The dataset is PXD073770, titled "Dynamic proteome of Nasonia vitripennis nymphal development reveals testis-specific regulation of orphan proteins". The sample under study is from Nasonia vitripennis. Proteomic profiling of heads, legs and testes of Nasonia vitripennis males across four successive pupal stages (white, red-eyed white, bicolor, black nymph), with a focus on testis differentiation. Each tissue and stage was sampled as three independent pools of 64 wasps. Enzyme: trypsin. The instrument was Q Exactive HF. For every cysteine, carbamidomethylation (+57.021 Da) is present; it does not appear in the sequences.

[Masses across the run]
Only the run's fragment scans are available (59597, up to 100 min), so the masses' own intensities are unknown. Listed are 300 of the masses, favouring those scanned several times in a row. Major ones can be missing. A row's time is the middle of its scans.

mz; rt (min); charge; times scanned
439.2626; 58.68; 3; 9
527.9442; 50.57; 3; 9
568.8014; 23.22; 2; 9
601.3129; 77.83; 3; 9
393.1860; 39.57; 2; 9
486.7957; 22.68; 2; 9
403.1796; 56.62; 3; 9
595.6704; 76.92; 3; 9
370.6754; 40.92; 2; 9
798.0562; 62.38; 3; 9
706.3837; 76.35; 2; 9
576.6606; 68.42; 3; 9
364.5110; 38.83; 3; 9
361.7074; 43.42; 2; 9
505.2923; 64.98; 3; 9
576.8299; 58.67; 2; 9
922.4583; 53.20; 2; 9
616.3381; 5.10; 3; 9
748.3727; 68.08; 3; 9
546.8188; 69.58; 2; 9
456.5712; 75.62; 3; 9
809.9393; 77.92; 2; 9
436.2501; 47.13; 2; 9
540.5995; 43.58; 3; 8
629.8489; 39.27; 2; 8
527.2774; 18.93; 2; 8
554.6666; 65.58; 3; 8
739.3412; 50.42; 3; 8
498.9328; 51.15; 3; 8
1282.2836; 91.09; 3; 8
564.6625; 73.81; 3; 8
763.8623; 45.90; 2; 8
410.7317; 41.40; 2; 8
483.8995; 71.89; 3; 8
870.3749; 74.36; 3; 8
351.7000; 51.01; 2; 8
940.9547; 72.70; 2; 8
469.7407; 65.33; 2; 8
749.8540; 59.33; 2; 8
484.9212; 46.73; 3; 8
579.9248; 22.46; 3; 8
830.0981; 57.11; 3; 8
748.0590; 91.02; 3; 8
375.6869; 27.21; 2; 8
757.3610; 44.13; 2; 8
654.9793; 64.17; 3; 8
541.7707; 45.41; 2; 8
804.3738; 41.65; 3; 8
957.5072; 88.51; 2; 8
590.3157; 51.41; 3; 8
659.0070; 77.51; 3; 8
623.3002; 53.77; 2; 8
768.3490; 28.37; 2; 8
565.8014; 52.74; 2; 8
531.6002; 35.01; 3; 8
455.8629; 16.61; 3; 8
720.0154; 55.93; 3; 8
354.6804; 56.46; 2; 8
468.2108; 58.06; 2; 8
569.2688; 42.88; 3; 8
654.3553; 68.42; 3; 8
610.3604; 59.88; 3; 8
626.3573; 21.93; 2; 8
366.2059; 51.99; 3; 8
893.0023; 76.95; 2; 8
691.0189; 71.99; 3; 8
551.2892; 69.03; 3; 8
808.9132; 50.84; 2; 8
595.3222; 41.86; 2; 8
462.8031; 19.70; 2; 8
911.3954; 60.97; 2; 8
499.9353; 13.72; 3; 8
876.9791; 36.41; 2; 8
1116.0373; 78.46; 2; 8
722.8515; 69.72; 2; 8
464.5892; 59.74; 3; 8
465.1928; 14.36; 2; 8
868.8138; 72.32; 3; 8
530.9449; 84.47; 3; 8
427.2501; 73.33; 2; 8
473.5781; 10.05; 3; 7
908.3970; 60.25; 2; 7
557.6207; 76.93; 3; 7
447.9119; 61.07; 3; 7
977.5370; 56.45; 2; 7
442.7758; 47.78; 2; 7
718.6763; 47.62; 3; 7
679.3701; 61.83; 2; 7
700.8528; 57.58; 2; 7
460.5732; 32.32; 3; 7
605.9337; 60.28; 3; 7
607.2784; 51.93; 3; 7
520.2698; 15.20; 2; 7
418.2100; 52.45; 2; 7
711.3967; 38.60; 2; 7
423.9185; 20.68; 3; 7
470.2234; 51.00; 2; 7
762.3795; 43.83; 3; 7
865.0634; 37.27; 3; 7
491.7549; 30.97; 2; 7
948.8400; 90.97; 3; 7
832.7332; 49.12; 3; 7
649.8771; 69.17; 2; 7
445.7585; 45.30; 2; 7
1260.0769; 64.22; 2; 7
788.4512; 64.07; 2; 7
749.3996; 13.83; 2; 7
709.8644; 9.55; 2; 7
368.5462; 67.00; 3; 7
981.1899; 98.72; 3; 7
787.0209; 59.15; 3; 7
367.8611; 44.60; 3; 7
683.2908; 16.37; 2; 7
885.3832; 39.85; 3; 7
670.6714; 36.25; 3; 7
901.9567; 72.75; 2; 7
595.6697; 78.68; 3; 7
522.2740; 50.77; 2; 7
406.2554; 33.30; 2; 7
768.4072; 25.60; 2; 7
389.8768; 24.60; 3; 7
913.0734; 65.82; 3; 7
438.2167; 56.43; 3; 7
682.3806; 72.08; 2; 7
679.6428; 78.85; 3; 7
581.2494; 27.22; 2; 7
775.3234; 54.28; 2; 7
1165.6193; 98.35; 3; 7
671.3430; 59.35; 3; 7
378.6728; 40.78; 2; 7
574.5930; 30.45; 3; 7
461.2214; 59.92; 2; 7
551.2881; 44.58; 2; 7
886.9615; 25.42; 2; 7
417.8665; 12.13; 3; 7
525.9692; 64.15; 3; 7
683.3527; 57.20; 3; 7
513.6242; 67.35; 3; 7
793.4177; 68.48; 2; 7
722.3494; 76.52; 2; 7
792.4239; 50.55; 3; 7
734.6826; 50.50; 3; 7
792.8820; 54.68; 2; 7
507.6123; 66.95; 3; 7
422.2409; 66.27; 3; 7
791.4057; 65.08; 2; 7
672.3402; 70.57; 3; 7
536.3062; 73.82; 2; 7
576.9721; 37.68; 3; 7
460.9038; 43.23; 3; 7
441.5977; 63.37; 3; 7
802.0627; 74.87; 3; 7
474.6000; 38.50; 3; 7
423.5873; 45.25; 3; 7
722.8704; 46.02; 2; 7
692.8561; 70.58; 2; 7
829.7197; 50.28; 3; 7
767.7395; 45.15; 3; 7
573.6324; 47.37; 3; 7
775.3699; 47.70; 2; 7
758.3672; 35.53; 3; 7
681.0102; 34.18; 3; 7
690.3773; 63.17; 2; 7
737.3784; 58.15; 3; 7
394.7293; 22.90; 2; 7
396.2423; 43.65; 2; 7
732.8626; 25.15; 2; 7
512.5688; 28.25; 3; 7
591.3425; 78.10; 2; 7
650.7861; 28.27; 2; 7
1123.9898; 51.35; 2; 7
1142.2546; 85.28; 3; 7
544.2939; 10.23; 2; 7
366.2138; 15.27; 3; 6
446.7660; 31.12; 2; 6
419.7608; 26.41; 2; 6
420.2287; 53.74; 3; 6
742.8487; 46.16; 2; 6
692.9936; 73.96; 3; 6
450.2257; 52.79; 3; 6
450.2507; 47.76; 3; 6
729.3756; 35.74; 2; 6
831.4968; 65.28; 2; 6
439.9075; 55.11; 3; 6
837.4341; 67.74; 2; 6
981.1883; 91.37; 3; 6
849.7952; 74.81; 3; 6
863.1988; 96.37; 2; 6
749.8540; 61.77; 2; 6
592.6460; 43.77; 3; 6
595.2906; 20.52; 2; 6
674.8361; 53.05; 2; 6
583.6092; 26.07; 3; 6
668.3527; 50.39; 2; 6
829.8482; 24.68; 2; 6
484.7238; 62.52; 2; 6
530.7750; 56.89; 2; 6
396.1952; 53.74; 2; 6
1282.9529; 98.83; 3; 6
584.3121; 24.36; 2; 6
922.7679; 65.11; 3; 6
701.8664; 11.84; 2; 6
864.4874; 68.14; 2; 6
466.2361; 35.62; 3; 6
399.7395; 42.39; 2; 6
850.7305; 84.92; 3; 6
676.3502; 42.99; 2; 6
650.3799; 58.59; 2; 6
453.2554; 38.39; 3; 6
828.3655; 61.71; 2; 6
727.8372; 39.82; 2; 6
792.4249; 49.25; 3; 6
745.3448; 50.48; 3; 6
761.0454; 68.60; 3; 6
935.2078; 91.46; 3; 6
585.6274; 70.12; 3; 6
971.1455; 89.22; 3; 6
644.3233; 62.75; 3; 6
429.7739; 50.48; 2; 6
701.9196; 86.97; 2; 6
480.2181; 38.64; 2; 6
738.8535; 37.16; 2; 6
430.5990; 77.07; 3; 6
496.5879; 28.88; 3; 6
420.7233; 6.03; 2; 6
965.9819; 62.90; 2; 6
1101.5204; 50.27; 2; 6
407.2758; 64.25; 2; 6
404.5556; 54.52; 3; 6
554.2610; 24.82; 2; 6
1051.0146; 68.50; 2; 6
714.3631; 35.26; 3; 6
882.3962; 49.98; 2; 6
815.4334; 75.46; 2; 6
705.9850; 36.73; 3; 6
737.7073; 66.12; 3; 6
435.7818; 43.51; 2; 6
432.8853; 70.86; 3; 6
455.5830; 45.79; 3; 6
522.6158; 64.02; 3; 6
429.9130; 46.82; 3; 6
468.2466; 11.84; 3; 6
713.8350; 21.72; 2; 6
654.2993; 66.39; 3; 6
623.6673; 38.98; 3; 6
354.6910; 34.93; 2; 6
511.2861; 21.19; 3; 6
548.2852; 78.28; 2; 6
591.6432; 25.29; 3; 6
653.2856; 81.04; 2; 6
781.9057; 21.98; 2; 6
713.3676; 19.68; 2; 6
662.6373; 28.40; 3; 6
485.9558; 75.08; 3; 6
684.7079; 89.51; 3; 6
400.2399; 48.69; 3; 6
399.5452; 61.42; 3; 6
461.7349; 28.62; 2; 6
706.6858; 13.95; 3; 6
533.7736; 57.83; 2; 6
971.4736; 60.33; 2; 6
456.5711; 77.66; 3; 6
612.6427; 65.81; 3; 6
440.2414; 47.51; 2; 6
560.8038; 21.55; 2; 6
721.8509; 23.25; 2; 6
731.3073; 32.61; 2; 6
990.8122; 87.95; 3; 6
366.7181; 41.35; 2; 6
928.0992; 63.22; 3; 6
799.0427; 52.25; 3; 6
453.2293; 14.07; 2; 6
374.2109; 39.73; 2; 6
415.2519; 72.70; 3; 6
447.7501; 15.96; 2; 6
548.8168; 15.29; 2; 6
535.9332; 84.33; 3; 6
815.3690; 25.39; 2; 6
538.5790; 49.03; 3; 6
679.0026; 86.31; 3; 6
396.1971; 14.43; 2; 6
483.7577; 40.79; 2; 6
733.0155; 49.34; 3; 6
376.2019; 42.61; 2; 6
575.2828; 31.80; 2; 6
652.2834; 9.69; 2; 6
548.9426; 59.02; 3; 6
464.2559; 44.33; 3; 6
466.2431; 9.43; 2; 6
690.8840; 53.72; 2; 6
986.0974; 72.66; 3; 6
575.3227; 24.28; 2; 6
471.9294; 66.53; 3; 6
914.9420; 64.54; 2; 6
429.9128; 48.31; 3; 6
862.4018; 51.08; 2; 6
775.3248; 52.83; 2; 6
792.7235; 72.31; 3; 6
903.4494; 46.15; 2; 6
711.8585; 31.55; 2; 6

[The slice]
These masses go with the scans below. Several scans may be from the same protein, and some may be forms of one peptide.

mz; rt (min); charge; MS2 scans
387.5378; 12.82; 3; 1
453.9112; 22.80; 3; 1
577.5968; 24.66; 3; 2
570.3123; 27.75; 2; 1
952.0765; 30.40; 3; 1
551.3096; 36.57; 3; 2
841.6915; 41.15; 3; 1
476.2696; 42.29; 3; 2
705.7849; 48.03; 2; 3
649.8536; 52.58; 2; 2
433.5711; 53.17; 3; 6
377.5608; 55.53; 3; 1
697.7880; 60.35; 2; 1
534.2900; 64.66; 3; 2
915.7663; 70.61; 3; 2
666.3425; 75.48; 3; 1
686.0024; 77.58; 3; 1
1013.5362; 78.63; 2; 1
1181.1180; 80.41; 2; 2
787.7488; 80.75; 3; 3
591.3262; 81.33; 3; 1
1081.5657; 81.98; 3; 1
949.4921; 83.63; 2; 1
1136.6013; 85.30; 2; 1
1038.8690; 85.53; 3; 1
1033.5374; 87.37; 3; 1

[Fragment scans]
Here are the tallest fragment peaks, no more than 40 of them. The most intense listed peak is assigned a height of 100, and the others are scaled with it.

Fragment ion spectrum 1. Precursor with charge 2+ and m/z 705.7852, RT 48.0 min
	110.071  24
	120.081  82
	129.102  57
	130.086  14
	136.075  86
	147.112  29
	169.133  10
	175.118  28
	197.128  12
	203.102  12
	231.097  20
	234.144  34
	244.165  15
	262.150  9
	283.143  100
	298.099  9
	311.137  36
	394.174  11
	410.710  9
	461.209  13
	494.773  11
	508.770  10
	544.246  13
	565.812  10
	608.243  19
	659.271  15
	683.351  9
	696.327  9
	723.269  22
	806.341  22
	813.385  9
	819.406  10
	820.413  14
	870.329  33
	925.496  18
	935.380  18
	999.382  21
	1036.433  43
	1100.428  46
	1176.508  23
Proposed peptides: {"FYTEFDM(+15.99)GNDR": "99%"}
Source protein: Peptidase A1 domain-containing protein (100114169, A0A7M7G1X4)
Annotation:
120.08: immonium F
136.08: immonium Y
175.12: y1
203.10: TE-CO internal
231.10: TE internal
283.14: a2
311.14: b2
394.17: b3-H2O
461.21: y4
544.25: y5-CH4SO
608.24: y5
659.27: y6-CH4SO
723.27: y6
806.34: y7-CH4SO
870.33: y7
935.38: y8-CH4SO
999.38: y8
1036.43: y9-CH4SO
1100.43: y9

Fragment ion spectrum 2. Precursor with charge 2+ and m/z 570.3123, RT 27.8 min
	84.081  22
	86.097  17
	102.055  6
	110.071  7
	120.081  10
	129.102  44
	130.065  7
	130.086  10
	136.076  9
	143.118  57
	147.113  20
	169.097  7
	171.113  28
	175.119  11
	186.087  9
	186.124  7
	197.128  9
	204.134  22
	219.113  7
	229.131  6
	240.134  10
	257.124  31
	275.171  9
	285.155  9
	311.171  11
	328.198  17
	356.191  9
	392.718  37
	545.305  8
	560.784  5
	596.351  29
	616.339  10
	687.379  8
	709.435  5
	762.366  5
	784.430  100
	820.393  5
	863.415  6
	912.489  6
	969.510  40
Proposed peptides: {"AVGGAPAAAAVER": "99%"}
Source protein: SH3 domain-containing protein (A0A7M7Q6Q6)
Annotation:
102.06: immonium E
143.12: a2
169.10: AP internal
171.11: b2
175.12: y1
186.09: GGA internal
240.13: APA internal
285.16: b4
311.17: APAA internal
328.20: a5
356.19: b5
392.72: y8++
545.31: y5
616.34: y6
687.38: y7
784.43: y8
912.49: y10
969.51: y11

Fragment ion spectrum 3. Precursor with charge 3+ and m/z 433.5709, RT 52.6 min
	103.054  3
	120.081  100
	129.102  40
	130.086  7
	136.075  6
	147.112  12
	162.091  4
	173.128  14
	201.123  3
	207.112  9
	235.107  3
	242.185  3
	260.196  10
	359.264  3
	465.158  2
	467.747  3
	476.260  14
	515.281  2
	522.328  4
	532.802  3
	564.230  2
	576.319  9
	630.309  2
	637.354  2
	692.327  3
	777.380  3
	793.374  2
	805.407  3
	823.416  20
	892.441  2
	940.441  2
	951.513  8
Proposed peptides: {"FSLKGEDYVLK": "99%"}
Source protein: Peptidase A1 domain-containing protein (100114169, A0A7M7G1X4)
Annotation:
120.08: immonium F
129.10: y1-H2O
130.09: y1-NH3
136.08: immonium Y
147.11: y1
173.13: SL-CO internal
201.12: SL internal
207.11: a2
235.11: b2
242.19: y2-H2O
260.20: y2
359.26: y3
465.16: GEDY internal
467.75: y8-NH3++
476.26: y8++
522.33: y4
532.80: y9++
576.32: y10++
637.35: y5
777.38: b7
805.41: y7-H2O
823.42: y7
940.44: b8
951.51: y8

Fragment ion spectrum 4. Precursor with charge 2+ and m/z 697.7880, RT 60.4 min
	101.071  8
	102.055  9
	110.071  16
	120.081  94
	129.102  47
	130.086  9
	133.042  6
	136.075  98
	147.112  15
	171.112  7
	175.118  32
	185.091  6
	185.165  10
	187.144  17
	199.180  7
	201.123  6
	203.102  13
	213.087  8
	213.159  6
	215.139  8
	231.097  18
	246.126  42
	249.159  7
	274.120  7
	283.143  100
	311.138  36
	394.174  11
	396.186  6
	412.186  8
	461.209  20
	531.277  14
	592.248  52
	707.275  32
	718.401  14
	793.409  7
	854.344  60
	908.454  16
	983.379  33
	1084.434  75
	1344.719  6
Against scan 1, this peptide measures about 15.99 Da lighter. Shared peaks include that scan's b2, y1 and y4. Shifted by that mass: scan 1's y5 to 592.25, y6 to 707.28, y7 to 854.34, y8 to 983.38, y9 to 1084.43.
Proposed peptides: {"FYTEFDMGNDR": "99%"}
Source protein: Peptidase A1 domain-containing protein (100114169, A0A7M7G1X4)
Annotation:
102.06: immonium E
120.08: immonium F
136.08: immonium Y
175.12: y1
203.10: TE-CO internal
213.09: TE-H2O internal
231.10: TE internal
283.14: a2
311.14: b2
394.17: b3-H2O
412.19: b3
461.21: y4
592.25: y5
707.28: y6
854.34: y7
983.38: y8
1084.43: y9

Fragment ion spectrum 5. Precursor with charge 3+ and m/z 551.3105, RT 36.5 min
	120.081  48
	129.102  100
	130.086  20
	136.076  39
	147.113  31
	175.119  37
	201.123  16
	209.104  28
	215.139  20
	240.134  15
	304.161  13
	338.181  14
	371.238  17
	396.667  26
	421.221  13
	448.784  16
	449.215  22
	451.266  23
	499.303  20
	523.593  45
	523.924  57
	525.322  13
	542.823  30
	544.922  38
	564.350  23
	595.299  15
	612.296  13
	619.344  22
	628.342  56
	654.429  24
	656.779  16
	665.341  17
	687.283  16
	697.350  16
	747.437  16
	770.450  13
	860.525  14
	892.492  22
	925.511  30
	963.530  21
Proposed peptides: {"RTLQEVGTELHQIK": "90%"}
Source protein: Peptidase A1 domain-containing protein (100114169, A0A7M7G1X4)
Annotation:
129.10: y1-H2O
130.09: y1-NH3
147.11: y1
371.24: b3
499.30: b4
525.32: y4
628.34: b5
925.51: y8

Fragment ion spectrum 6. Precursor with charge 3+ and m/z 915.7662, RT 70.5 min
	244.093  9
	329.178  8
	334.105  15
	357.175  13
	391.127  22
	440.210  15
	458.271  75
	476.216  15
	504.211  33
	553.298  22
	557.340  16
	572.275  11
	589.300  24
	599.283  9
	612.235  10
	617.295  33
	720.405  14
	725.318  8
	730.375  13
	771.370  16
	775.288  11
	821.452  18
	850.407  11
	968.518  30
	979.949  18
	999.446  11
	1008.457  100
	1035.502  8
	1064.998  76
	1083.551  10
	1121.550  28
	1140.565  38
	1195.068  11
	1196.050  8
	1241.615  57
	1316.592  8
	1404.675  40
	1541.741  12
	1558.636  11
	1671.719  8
Proposed peptides: {"IGGEM(+15.99)ILGGSDSAHYTGDFTYVPVSR": "99%"}
Source protein: Peptidase A1 domain-containing protein (100114169, A0A7M7G1X4)
Annotation:
244.09: GGE internal
334.11: GEM(+15.99) internal
357.18: b4
391.13: GGEM(+15.99) internal
440.21: b5-CH4SO
458.27: y4
476.22: a5
504.21: b5
553.30: b6-CH4SO
557.34: y5
589.30: a6
599.28: b6-H2O
617.30: b6
720.41: y6
730.38: b7
771.37: y13++
821.45: y7
850.41: y15++
968.52: y8
979.95: y18++
999.45: y19-H2O++
1008.46: y19++
1065.00: y20++
1083.55: y9
1121.55: y21++
1140.57: y10
1195.07: y22++
1241.62: y11
1316.59: y25++
1404.68: y12
1541.74: y13

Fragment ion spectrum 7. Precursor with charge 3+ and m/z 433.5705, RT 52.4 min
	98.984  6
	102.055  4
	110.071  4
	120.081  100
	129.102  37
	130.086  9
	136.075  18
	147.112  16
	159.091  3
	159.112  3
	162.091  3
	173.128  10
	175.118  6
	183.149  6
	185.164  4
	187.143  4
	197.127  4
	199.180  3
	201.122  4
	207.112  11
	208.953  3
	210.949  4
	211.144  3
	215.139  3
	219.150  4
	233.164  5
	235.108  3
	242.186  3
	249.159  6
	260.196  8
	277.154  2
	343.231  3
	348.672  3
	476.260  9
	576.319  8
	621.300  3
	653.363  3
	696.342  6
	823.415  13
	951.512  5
Same precursor as scan 3 and at about the same time. Recurring here: that scan's b2, y1, y2, y7, y8, y8++ and y10++.
Proposed peptides: {"FSLKGEDYVLK": "99%"}
Source protein: Peptidase A1 domain-containing protein (100114169, A0A7M7G1X4)
Annotation:
102.06: immonium E
120.08: immonium F
129.10: y1-H2O
130.09: y1-NH3
136.08: immonium Y
147.11: y1
173.13: SL-CO internal
201.12: SL internal
207.11: a2
235.11: b2
242.19: y2-H2O
260.20: y2
476.26: y8++
576.32: y10++
823.42: y7
951.51: y8

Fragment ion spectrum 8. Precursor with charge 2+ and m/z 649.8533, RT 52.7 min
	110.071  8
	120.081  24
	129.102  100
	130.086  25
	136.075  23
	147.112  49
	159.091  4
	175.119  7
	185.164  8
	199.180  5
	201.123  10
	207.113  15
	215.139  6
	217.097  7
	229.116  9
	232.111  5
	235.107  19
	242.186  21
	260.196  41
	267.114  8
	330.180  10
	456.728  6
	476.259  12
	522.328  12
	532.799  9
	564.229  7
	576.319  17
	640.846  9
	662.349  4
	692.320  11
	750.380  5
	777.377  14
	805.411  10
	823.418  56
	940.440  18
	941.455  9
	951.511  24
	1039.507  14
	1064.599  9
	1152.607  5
Same neutral mass as scan 3, at another charge and at about the same time. Shared peaks include scan 3's y1, y2, y4, y7, y8, y8++, y9++ and y10++.
Proposed peptides: {"FSLKGEDYVLK": "99%"}
Source protein: Peptidase A1 domain-containing protein (100114169, A0A7M7G1X4)
Annotation:
120.08: immonium F
129.10: y1-H2O
130.09: y1-NH3
136.08: immonium Y
147.11: y1
201.12: SL internal
207.11: a2
217.10: b2-H2O
235.11: b2
242.19: y2-H2O
260.20: y2
330.18: b3-H2O
476.26: y8++
522.33: y4
532.80: y9++
576.32: y10++
640.85: precursor-H2O++
662.35: b6
777.38: b7
805.41: y7-H2O
823.42: y7
940.44: b8
951.51: y8
1039.51: b9
1064.60: y9

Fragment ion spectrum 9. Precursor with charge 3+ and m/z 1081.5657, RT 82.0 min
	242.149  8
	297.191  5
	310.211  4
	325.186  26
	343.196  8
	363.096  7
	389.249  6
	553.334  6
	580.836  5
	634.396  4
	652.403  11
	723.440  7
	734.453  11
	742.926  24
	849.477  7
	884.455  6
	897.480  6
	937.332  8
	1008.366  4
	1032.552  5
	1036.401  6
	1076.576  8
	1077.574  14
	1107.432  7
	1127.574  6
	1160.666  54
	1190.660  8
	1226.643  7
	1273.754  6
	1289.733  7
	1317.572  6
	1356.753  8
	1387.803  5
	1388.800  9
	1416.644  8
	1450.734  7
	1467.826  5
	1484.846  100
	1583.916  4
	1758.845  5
Proposed peptides: {"IGATPIVAGEAM(+15.99)VSCDAVPNLPTIDFVVGGKK": "90%"}
Source protein: Peptidase A1 domain-containing protein (100114169, A0A7M7G1X4)
Annotation:
242.15: b3
310.21: PIV internal
325.19: b4-H2O
343.20: b4
363.10: SCD internal
389.25: y4
553.33: b6
580.84: y11++
634.40: b7-H2O
652.40: b7
723.44: b8
734.45: y7
742.93: y14++
849.48: y8
1127.57: b12
1160.67: y11
1226.64: b13
1273.75: y12
1387.80: y13
1450.73: y28++
1467.83: y14-NH3
1484.85: y14
1583.92: y15
1758.85: b18

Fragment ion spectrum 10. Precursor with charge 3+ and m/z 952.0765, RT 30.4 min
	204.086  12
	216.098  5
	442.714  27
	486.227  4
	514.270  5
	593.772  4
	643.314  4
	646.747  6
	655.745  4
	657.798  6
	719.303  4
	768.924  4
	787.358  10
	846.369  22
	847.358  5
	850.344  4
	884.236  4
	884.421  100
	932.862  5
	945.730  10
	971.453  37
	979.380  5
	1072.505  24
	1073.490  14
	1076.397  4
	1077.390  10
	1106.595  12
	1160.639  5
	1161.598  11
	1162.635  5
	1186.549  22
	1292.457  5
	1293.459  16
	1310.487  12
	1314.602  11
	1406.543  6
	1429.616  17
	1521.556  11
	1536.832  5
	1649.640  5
Proposed peptides: {"QSHGYNYEDSEIDGANTSPGSETTHR picked at isotope +2": "99%"}
Source protein: SH3 domain-containing protein (A0A7M7Q6Q6)
Annotation:
216.10: b2
442.71: y8++
486.23: y9++
514.27: y4
593.77: y11++
643.31: y5
646.75: b11-H2O++
655.75: b11++
657.80: y13++
787.36: y7
850.34: b7
884.42: y8
932.86: b17-NH3++
945.73: precursor-NH3+++
971.45: y9
979.38: b8
1072.51: y10
1076.40: b9-H2O
1077.39: b9-NH3
1186.55: y11
1292.46: b11-H2O
1293.46: b11-NH3
1310.49: b11
1314.60: y13
1406.54: b12-NH3
1429.62: y14
1521.56: b13-NH3
1649.64: b15-NH3

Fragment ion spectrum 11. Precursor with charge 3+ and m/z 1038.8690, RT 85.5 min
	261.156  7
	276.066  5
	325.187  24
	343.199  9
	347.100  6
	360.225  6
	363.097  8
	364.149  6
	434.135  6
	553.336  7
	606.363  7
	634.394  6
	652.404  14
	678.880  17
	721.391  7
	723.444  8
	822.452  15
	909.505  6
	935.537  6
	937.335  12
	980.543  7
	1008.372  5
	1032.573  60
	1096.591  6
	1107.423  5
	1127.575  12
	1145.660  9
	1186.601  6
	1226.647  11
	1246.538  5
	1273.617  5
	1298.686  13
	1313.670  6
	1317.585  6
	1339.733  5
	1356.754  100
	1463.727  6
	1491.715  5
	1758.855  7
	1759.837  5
Relative to scan 9, the neutral mass is about 128.09 Da lighter. Recurring here: that scan's b4, b6, b7, b8, b12, b13 and b18. Moved by the same mass: scan 9's y4 to 261.16 (y3 here), y7 to 606.36 (y6 here), y8 to 721.39 (y7 here), y11 to 1032.57 (y10 here), y12 to 1145.66 (y11 here).
Proposed peptides: {"IGATPIVAGEAM(+15.99)VSCDAVPNLPTIDFVVGGK": "99%"}
Source protein: Peptidase A1 domain-containing protein (100114169, A0A7M7G1X4)
Annotation:
261.16: y3
276.07: CD internal
325.19: b4-H2O
343.20: b4
347.10: CDA internal
360.23: y4
363.10: SCD internal
434.14: SCDA internal
553.34: b6
606.36: y6
634.39: b7-H2O
652.40: b7
678.88: y13++
721.39: y7
723.44: b8
909.51: b10
980.54: b11
1032.57: y10
1127.58: b12
1145.66: y11
1226.65: b13
1313.67: b14
1339.73: y13-NH3
1356.75: y13
1463.73: y29-H2O++
1758.86: b18

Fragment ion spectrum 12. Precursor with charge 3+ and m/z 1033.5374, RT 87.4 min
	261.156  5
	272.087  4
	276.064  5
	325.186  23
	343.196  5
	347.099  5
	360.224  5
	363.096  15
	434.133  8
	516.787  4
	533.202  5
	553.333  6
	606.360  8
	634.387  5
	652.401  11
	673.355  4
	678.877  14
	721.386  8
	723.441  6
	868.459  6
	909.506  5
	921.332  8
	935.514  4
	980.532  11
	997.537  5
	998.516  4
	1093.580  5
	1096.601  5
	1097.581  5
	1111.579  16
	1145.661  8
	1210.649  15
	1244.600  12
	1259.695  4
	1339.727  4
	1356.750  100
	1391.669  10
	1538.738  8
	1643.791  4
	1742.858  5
Compared with scan 11, this peptide measures about 15.99 Da lighter. The peaks in common include scan 11's b11, y3, y4, y6, y7, y11, y13 and y13++. Shifted by that mass: that scan's b12 to 1111.58, b13 to 1210.65, b18 to 1742.86.
Proposed peptides: {"IGATPIVAGEAMVSCDAVPNLPTIDFVVGGK": "99%"}
Source protein: Peptidase A1 domain-containing protein (100114169, A0A7M7G1X4)
Annotation:
261.16: y3
276.06: CD internal
325.19: b4-H2O
343.20: b4
347.10: CDA internal
360.22: y4
363.10: SCD internal
434.13: SCDA internal
516.79: y10++
553.33: b6
606.36: y6
634.39: b7-H2O
652.40: b7
673.36: PTIDFV internal
678.88: y13++
721.39: y7
723.44: b8
909.51: b10
935.51: y9
980.53: b11
1093.58: b12-H2O
1111.58: b12
1145.66: y11
1210.65: b13
1259.70: y12
1339.73: y13-NH3
1356.75: y13
1643.79: b17
1742.86: b18

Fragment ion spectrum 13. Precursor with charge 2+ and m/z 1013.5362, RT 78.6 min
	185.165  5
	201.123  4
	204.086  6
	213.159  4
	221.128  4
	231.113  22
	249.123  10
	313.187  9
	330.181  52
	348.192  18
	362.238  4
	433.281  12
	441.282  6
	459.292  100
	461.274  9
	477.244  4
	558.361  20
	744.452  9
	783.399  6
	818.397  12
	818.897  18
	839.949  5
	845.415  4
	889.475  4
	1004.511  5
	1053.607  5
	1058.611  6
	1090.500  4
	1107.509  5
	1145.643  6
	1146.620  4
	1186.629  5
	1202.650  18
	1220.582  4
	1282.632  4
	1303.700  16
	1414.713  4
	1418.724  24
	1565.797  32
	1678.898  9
Proposed peptides: {"FTVIFDTGSSNLWVPSKK": "99%"}
Source protein: Peptidase A1 domain-containing protein (100114169, A0A7M7G1X4)
Annotation:
185.17: VI-CO internal
201.12: TV internal
213.16: VI internal
221.13: a2
231.11: b2-H2O
249.12: b2
313.19: PSK internal
330.18: b3-H2O
348.19: b3
362.24: y3
433.28: a4
441.28: y4-H2O
459.29: y4
461.27: b4
558.36: y5
783.40: y14++
839.95: y15++
889.48: y16++
1058.61: y9
1145.64: y10
1202.65: y11
1282.63: b12
1303.70: y12
1418.72: y13
1565.80: y14
1678.90: y15

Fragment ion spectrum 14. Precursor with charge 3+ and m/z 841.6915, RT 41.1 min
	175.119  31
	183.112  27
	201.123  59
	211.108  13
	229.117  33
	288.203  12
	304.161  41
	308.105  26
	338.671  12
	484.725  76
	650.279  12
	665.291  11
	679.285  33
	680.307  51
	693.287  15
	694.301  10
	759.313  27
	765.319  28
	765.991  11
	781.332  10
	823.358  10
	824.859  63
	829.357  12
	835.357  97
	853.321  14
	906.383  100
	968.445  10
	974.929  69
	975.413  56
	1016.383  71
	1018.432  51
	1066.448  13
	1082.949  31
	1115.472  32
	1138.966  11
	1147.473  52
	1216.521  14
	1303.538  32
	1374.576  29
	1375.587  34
Proposed peptides: {"EVEESHYSSDYLDYESREER picked at isotope +1": "99%"}
Source protein: SH3 domain-containing protein (A0A7M7Q6Q6)
Annotation:
175.12: y1
201.12: a2
211.11: b2-H2O
229.12: b2
304.16: y2
338.67: y5++
484.73: y7++
680.31: y10++
693.29: b6-H2O
765.32: y18+++
781.33: y12++
824.86: y13++
835.36: precursor-H2O+++
906.38: y14++
968.45: y7
974.93: y15++
1018.43: y16++
1066.45: y8-NH3
1082.95: y17++
1138.97: y18-NH3++
1147.47: y18++

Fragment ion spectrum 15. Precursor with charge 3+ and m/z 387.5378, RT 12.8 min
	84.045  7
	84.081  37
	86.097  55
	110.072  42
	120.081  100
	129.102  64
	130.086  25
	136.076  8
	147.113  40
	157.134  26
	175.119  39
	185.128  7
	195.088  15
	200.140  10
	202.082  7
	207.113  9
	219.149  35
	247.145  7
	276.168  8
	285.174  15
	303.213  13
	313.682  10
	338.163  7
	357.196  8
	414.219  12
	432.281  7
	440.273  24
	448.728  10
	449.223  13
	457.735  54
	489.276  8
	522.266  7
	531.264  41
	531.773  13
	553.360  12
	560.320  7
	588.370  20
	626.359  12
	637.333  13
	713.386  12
Proposed peptides: {"VFSNCIHKR": "99%"}
Source protein: Glutathione-dependent dehydroascorbate reductase (A0A7M6UP48)
Annotation:
84.08: immonium K-NH3
86.10: immonium L/I
110.07: immonium H
120.08: immonium F
175.12: y1
202.08: SN internal
219.15: a2
247.15: b2
303.21: y2
357.20: y5++
414.22: y6++
440.27: y3
448.73: y7-H2O++
449.22: y7-NH3++
457.74: y7++
522.27: y8-H2O++
531.26: y8++
553.36: y4
713.39: y5

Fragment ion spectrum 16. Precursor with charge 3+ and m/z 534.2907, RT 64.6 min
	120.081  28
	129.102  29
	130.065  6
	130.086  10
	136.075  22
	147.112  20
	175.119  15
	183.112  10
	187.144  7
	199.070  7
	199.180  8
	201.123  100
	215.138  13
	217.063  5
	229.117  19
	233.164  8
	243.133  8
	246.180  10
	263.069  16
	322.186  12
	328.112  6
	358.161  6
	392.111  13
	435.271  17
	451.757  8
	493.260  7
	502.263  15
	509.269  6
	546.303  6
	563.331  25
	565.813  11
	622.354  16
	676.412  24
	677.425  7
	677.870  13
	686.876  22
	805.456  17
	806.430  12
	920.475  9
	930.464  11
Proposed peptides: {"DLELLDHYDKIVK": "99%"}
Source protein: Glutathione-dependent dehydroascorbate reductase (A0A7M6UP48)
Annotation:
129.10: y1-H2O
130.09: y1-NH3
136.08: immonium Y
147.11: y1
201.12: a2
215.14: LE-CO internal
229.12: b2
243.13: LE internal
246.18: y2
358.16: b3
451.76: y7++
509.27: y8++
565.81: y9++
622.35: y10++
677.87: y11-H2O++
686.88: y11++
Apparently also in the isolation window: M(+15.99)DELQLFR (2+), giving y1 175.12, b2 263.07, y2 322.19, b3 392.11, y3 435.27, y4 563.33, y5 676.41, y6 805.46

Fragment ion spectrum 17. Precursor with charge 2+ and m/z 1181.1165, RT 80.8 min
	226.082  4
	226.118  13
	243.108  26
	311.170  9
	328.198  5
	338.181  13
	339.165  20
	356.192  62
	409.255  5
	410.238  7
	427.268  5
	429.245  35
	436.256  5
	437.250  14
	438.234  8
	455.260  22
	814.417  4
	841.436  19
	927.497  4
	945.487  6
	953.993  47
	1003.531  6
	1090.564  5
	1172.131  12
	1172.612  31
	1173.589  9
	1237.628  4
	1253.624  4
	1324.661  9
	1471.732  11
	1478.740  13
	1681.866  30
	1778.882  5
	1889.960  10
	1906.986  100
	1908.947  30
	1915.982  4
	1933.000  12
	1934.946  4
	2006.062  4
Proposed peptides: {"QNLVPQPIFSFYLNRDPNAK": "99%"}
Source protein: Peptidase A1 domain-containing protein (100114169, A0A7M7G1X4)
Annotation:
226.08: b2-NH3
226.12: PQ internal
243.11: b2
328.20: a3
338.18: b3-H2O
339.17: b3-NH3
356.19: b3
427.27: a4
429.25: y4
436.26: PQPI internal
437.25: b4-H2O
438.23: b4-NH3
455.26: b4
814.42: y7
841.44: y14++
927.50: y8
945.49: y16-NH3++
953.99: y16++
1003.53: y17++
1090.56: y9
1172.61: precursor-NH3++
1237.63: y10
1324.66: y11
1471.73: y12
1681.87: y14
1889.96: y16-NH3
1906.99: y16
1915.98: b16-NH3
1933.00: b16
2006.06: y17

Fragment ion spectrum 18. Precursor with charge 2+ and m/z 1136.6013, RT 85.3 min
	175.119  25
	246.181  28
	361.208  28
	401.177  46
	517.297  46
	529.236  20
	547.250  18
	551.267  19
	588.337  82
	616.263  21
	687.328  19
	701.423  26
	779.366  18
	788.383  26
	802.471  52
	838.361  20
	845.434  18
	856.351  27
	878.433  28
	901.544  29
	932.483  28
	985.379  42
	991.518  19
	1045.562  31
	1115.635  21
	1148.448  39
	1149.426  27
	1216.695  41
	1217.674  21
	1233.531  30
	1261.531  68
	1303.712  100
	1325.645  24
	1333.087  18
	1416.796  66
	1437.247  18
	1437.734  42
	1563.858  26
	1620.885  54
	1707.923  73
Proposed peptides: {"YGSGSLSGFLSTDVVTIAGVDVK": "90%"}
Source protein: Peptidase A1 domain-containing protein (100114169, A0A7M7G1X4)
Annotation:
246.18: y2
361.21: y3
517.30: y5
547.25: b6-H2O
588.34: y6
701.42: y7
802.47: y8
838.36: b9-H2O
901.54: y9
1115.64: y11
1216.70: y12
1303.71: y13
1416.80: y14
1563.86: y15
1620.89: y16
1707.92: y17

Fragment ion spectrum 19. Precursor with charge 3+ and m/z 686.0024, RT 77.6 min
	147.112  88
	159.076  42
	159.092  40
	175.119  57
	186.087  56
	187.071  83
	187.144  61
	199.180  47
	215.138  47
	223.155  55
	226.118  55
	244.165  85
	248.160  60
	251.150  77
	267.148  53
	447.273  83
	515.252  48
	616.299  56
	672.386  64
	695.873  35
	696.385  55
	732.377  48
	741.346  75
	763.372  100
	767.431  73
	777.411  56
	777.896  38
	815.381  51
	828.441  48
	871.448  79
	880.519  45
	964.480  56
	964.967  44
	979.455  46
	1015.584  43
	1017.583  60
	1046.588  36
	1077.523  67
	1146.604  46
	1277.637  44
Proposed peptides: {"GAGESTYLMEHLATFTVTK": "90%"}
Source protein: SH3 domain-containing protein (A0A7M7Q6Q6)
Annotation:
147.11: y1
186.09: b3
248.16: y2
695.87: y12++
696.39: y6
767.43: y7
777.41: y13++
871.45: y15++
880.52: y8
964.48: y17++
1017.58: y9
1146.60: y10
1277.64: y11

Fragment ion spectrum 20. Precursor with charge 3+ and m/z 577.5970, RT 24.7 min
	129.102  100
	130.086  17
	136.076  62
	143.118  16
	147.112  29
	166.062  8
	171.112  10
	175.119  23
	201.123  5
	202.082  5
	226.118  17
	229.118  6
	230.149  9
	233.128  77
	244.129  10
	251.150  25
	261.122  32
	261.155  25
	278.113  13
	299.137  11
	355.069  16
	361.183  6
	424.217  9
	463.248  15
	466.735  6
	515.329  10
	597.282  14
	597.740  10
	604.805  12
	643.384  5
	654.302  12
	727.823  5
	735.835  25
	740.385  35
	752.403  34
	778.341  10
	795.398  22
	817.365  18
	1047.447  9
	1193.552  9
Proposed peptides: {"PYYNSSSHGNSLYNK": "99%"}
Source protein: SH3 domain-containing protein (A0A7M7Q6Q6)
Annotation:
129.10: y1-H2O
130.09: y1-NH3
136.08: immonium Y
147.11: y1
201.12: SL internal
202.08: NS internal
233.13: a2
244.13: y2-NH3
261.12: b2
261.16: y2
278.11: YN internal
361.18: y6-NH3++
424.22: y3
466.74: y8++
597.28: y11++
597.74: b11++
654.30: y12++
735.84: y13++
795.40: y7
817.37: y14++
1193.55: y11

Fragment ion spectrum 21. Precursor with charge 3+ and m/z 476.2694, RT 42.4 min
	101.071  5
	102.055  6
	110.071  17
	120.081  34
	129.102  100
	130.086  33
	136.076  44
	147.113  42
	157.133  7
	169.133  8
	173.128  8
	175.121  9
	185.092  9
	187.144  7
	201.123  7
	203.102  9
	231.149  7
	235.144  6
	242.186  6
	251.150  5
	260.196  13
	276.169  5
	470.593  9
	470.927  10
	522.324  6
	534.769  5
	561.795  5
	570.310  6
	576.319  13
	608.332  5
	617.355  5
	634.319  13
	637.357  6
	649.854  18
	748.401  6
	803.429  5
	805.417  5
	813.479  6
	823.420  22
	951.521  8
Compared with scan 8, this peptide measures about 128.09 Da heavier. The peaks in common include scan 8's y1, y2, y4, y7, y8 and y10++.
Proposed peptides: {"KFSLKGEDYVLK": "99%"}
Source protein: Peptidase A1 domain-containing protein (100114169, A0A7M7G1X4)
Annotation:
102.06: immonium E
120.08: immonium F
129.10: y1-H2O
130.09: y1-NH3
136.08: immonium Y
147.11: y1
173.13: SL-CO internal
201.12: SL internal
242.19: y2-H2O
260.20: y2
276.17: b2
470.59: precursor-NH3+++
470.93: precursor-NH3+++ isotope
522.32: y4
534.77: b9++
576.32: y10++
637.36: y5
649.85: y11++
805.42: y7-H2O
823.42: y7
951.52: y8

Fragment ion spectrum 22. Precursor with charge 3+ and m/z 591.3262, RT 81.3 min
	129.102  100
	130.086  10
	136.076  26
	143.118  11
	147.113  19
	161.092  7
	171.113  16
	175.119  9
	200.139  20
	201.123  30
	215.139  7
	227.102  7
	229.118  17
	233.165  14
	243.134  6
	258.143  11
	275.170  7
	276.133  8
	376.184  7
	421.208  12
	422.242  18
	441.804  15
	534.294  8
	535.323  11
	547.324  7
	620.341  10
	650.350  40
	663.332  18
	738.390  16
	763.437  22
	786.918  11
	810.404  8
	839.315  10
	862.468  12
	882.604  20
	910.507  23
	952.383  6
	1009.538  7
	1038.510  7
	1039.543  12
Proposed peptides: {"AKPPPELEFIDIFQK": "99%"}
Source protein: SH3 domain-containing protein (A0A7M7Q6Q6)
Annotation:
129.10: y1-H2O
130.09: y1-NH3
147.11: y1
200.14: b2
258.14: y2-NH3
275.17: y2
376.18: FID internal
421.21: PPPE internal
422.24: y3
534.29: PPPEL internal
535.32: y4
620.34: b6
650.35: y5
663.33: PPPELE internal
738.39: y12++
763.44: y6
786.92: y13++
862.47: b8
910.51: y7
1009.54: b9
1039.54: y8

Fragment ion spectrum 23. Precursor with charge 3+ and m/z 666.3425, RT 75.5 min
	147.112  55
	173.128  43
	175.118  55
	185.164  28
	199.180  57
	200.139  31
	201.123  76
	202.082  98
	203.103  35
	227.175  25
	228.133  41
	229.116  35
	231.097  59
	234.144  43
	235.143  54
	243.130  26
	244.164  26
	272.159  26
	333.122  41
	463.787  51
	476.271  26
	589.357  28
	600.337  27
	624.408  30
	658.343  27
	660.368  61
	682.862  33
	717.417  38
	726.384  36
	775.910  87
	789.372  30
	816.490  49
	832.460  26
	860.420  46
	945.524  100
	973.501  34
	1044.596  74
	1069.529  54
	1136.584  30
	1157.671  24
Proposed peptides: no reliable match
Part of the spectrum fits: KLDDKQLLVEVQLLESK (3+), giving y1 147.11, y2 234.14, y4 476.27, y5 589.36, b5 600.34, y6 717.42, y8 945.52, y9 1044.60, y10 1157.67

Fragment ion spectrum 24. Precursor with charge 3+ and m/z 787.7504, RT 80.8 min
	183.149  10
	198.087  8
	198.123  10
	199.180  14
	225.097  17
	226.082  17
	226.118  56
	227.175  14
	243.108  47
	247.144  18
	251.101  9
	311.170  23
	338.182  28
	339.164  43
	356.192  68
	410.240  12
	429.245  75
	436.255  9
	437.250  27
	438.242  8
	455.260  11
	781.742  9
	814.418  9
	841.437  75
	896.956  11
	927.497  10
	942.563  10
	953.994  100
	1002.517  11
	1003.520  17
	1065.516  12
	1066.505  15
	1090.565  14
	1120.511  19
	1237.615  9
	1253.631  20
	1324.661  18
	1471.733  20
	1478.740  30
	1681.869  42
Same neutral mass as scan 17, in a different charge state and at about the same time. Shared peaks include scan 17's y8, y9, y11, y12, y14, y14++, y16++ and y17++.
Proposed peptides: {"QNLVPQPIFSFYLNRDPNAK": "99%"}
Source protein: Peptidase A1 domain-containing protein (100114169, A0A7M7G1X4)
Annotation:
198.12: PQ-CO internal
225.10: b2-H2O
226.08: b2-NH3
226.12: PQ internal
243.11: b2
338.18: b3-H2O
339.16: b3-NH3
356.19: b3
429.25: y4
436.26: PQPI internal
437.25: b4-H2O
455.26: b4
781.74: precursor-H2O+++
814.42: y7
841.44: y14++
896.96: y15-NH3++
927.50: y8
953.99: y16++
1003.52: y17++
1090.57: y9
1324.66: y11
1471.73: y12
1681.87: y14

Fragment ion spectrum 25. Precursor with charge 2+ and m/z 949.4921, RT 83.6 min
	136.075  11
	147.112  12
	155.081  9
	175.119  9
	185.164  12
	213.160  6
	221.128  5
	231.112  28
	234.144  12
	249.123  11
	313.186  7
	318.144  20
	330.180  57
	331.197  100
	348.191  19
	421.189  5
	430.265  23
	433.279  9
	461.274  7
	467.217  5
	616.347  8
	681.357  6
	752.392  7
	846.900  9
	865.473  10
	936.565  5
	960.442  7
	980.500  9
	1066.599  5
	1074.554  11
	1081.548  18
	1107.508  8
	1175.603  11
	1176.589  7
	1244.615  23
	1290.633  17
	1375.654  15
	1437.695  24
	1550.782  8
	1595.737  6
Against scan 13, the neutral mass is about 128.09 Da lighter. The peaks in common include that scan's b2, b3 and b4. Moved by the same mass: scan 13's y3 to 234.14 (y2 here), y4 to 331.20 (y3 here), y5 to 430.27 (y4 here), y11 to 1074.55 (y10 here), y12 to 1175.60 (y11 here).
Proposed peptides: {"FTVIFDTGSSNLWVPSK": "99%"}
Source protein: Peptidase A1 domain-containing protein (100114169, A0A7M7G1X4)
Annotation:
147.11: y1
185.16: VI-CO internal
213.16: VI internal
221.13: a2
231.11: b2-H2O
234.14: y2
249.12: b2
313.19: y3-H2O
330.18: b3-H2O
331.20: y3
348.19: b3
430.27: y4
433.28: a4
461.27: b4
616.35: y5
1074.55: y10
1175.60: y11
1290.63: y12
1437.70: y13
1550.78: y14
Apparently also in the isolation window: GFPGYMYTDLATIYER (2+), giving y1 175.12, y5 681.36, y6 752.39, y7 865.47, y8 980.50, y9 1081.55, y10 1244.62, y11 1375.65, y13 1595.74

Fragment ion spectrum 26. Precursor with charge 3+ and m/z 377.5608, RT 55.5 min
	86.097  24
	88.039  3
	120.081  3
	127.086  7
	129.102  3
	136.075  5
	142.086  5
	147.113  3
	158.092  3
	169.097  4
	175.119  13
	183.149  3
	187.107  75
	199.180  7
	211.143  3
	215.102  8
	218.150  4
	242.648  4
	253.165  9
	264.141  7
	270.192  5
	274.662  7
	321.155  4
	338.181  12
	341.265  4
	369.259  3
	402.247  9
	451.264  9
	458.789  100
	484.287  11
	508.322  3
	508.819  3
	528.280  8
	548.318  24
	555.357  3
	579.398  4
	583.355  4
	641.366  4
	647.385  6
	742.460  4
Proposed peptides: {"DVLRVPLYR": "99%"}
Source protein: Peptidase A1 domain-containing protein (100114169, A0A7M7G1X4)
Annotation:
86.10: immonium L/I
88.04: a1
136.08: immonium Y
158.09: y1-NH3
175.12: y1
183.15: PL-CO internal
187.11: a2
211.14: PL internal
215.10: b2
242.65: b4++
270.19: LR internal
274.66: y4++
321.16: y2-NH3
338.18: y2
369.26: VLR internal
402.25: y6++
451.26: y3
458.79: y7++
484.29: b4
508.32: y8++
508.82: y8++ isotope
548.32: y4
555.36: a5
583.36: b5
647.39: y5

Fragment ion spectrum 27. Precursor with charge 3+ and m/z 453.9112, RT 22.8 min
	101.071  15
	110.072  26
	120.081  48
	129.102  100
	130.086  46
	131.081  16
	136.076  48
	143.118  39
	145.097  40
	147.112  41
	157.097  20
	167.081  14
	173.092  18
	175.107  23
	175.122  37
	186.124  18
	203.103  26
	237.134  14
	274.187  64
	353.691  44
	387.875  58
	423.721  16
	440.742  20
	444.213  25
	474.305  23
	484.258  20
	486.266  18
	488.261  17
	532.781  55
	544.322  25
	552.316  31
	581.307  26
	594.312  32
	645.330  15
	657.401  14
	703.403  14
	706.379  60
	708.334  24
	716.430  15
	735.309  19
Proposed peptides: {"TANNDKELTVVR": "90%"}
Source protein: SH3 domain-containing protein (A0A7M7Q6Q6)
Annotation:
145.10: a2
173.09: b2
175.12: y1
274.19: y2
474.31: y4
716.43: y6

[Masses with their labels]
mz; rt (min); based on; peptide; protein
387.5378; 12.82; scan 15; VFSNCIHKR; Glutathione-dependent dehydroascorbate reductase (A0A7M6UP48)
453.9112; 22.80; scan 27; TANNDKELTVVR; SH3 domain-containing protein (A0A7M7Q6Q6)
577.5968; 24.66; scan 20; PYYNSSSHGNSLYNK; SH3 domain-containing protein (A0A7M7Q6Q6)
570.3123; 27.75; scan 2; AVGGAPAAAAVER; SH3 domain-containing protein (A0A7M7Q6Q6)
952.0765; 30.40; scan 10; QSHGYNYEDSEIDGANTSPGSETTHR picked at isotope +2; SH3 domain-containing protein (A0A7M7Q6Q6)
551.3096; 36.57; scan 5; RTLQEVGTELHQIK; Peptidase A1 domain-containing protein (A0A7M7G1X4)
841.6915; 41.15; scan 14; EVEESHYSSDYLDYESREER picked at isotope +1; SH3 domain-containing protein (A0A7M7Q6Q6)
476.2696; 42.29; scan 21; KFSLKGEDYVLK; Peptidase A1 domain-containing protein (A0A7M7G1X4)
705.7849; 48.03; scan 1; FYTEFDM(+15.99)GNDR; Peptidase A1 domain-containing protein (A0A7M7G1X4)
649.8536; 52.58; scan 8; FSLKGEDYVLK; Peptidase A1 domain-containing protein (A0A7M7G1X4)
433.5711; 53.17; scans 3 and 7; FSLKGEDYVLK; Peptidase A1 domain-containing protein (A0A7M7G1X4)
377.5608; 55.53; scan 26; DVLRVPLYR; Peptidase A1 domain-containing protein (A0A7M7G1X4)
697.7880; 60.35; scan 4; FYTEFDMGNDR; Peptidase A1 domain-containing protein (A0A7M7G1X4)
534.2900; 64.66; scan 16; DLELLDHYDKIVK; Glutathione-dependent dehydroascorbate reductase (A0A7M6UP48)
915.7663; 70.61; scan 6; IGGEM(+15.99)ILGGSDSAHYTGDFTYVPVSR; Peptidase A1 domain-containing protein (A0A7M7G1X4)
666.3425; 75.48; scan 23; unknown; -
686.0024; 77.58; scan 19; GAGESTYLMEHLATFTVTK; SH3 domain-containing protein (A0A7M7Q6Q6)
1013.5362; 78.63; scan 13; FTVIFDTGSSNLWVPSKK; Peptidase A1 domain-containing protein (A0A7M7G1X4)
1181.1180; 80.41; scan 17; QNLVPQPIFSFYLNRDPNAK; Peptidase A1 domain-containing protein (A0A7M7G1X4)
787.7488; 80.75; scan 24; QNLVPQPIFSFYLNRDPNAK; Peptidase A1 domain-containing protein (A0A7M7G1X4)
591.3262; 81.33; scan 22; AKPPPELEFIDIFQK; SH3 domain-containing protein (A0A7M7Q6Q6)
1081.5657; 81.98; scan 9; IGATPIVAGEAM(+15.99)VSCDAVPNLPTIDFVVGGKK; Peptidase A1 domain-containing protein (A0A7M7G1X4)
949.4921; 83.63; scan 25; FTVIFDTGSSNLWVPSK; Peptidase A1 domain-containing protein (A0A7M7G1X4)
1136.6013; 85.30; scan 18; YGSGSLSGFLSTDVVTIAGVDVK; Peptidase A1 domain-containing protein (A0A7M7G1X4)
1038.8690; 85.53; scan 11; IGATPIVAGEAM(+15.99)VSCDAVPNLPTIDFVVGGK; Peptidase A1 domain-containing protein (A0A7M7G1X4)
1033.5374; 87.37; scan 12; IGATPIVAGEAMVSCDAVPNLPTIDFVVGGK; Peptidase A1 domain-containing protein (A0A7M7G1X4)

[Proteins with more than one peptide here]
- Scans 1, 3, 4, 5, 6, 7, 8, 9, 11, 12, 13, 17, 18, 21, 24, 25 and 26: 12 peptides of Peptidase A1 domain-containing protein (100114169, A0A7M7G1X4). These scans cover residues 18-26, 32-45, 78-95, 128-150, 196-241, 289-331 and 367-377 of its 384 residues.
- Scans 2, 10, 14, 19, 20, 22 and 27: 7 peptides of SH3 domain-containing protein (A0A7M7Q6Q6). These scans cover residues 51-65, 112-130, 365-379, 530-549, 598-610, 634-645 and 702-727 of its 885 residues.
- Scans 15 and 16: 2 peptides of Glutathione-dependent dehydroascorbate reductase (A0A7M6UP48). These scans cover residues 107-128 of its 239 residues.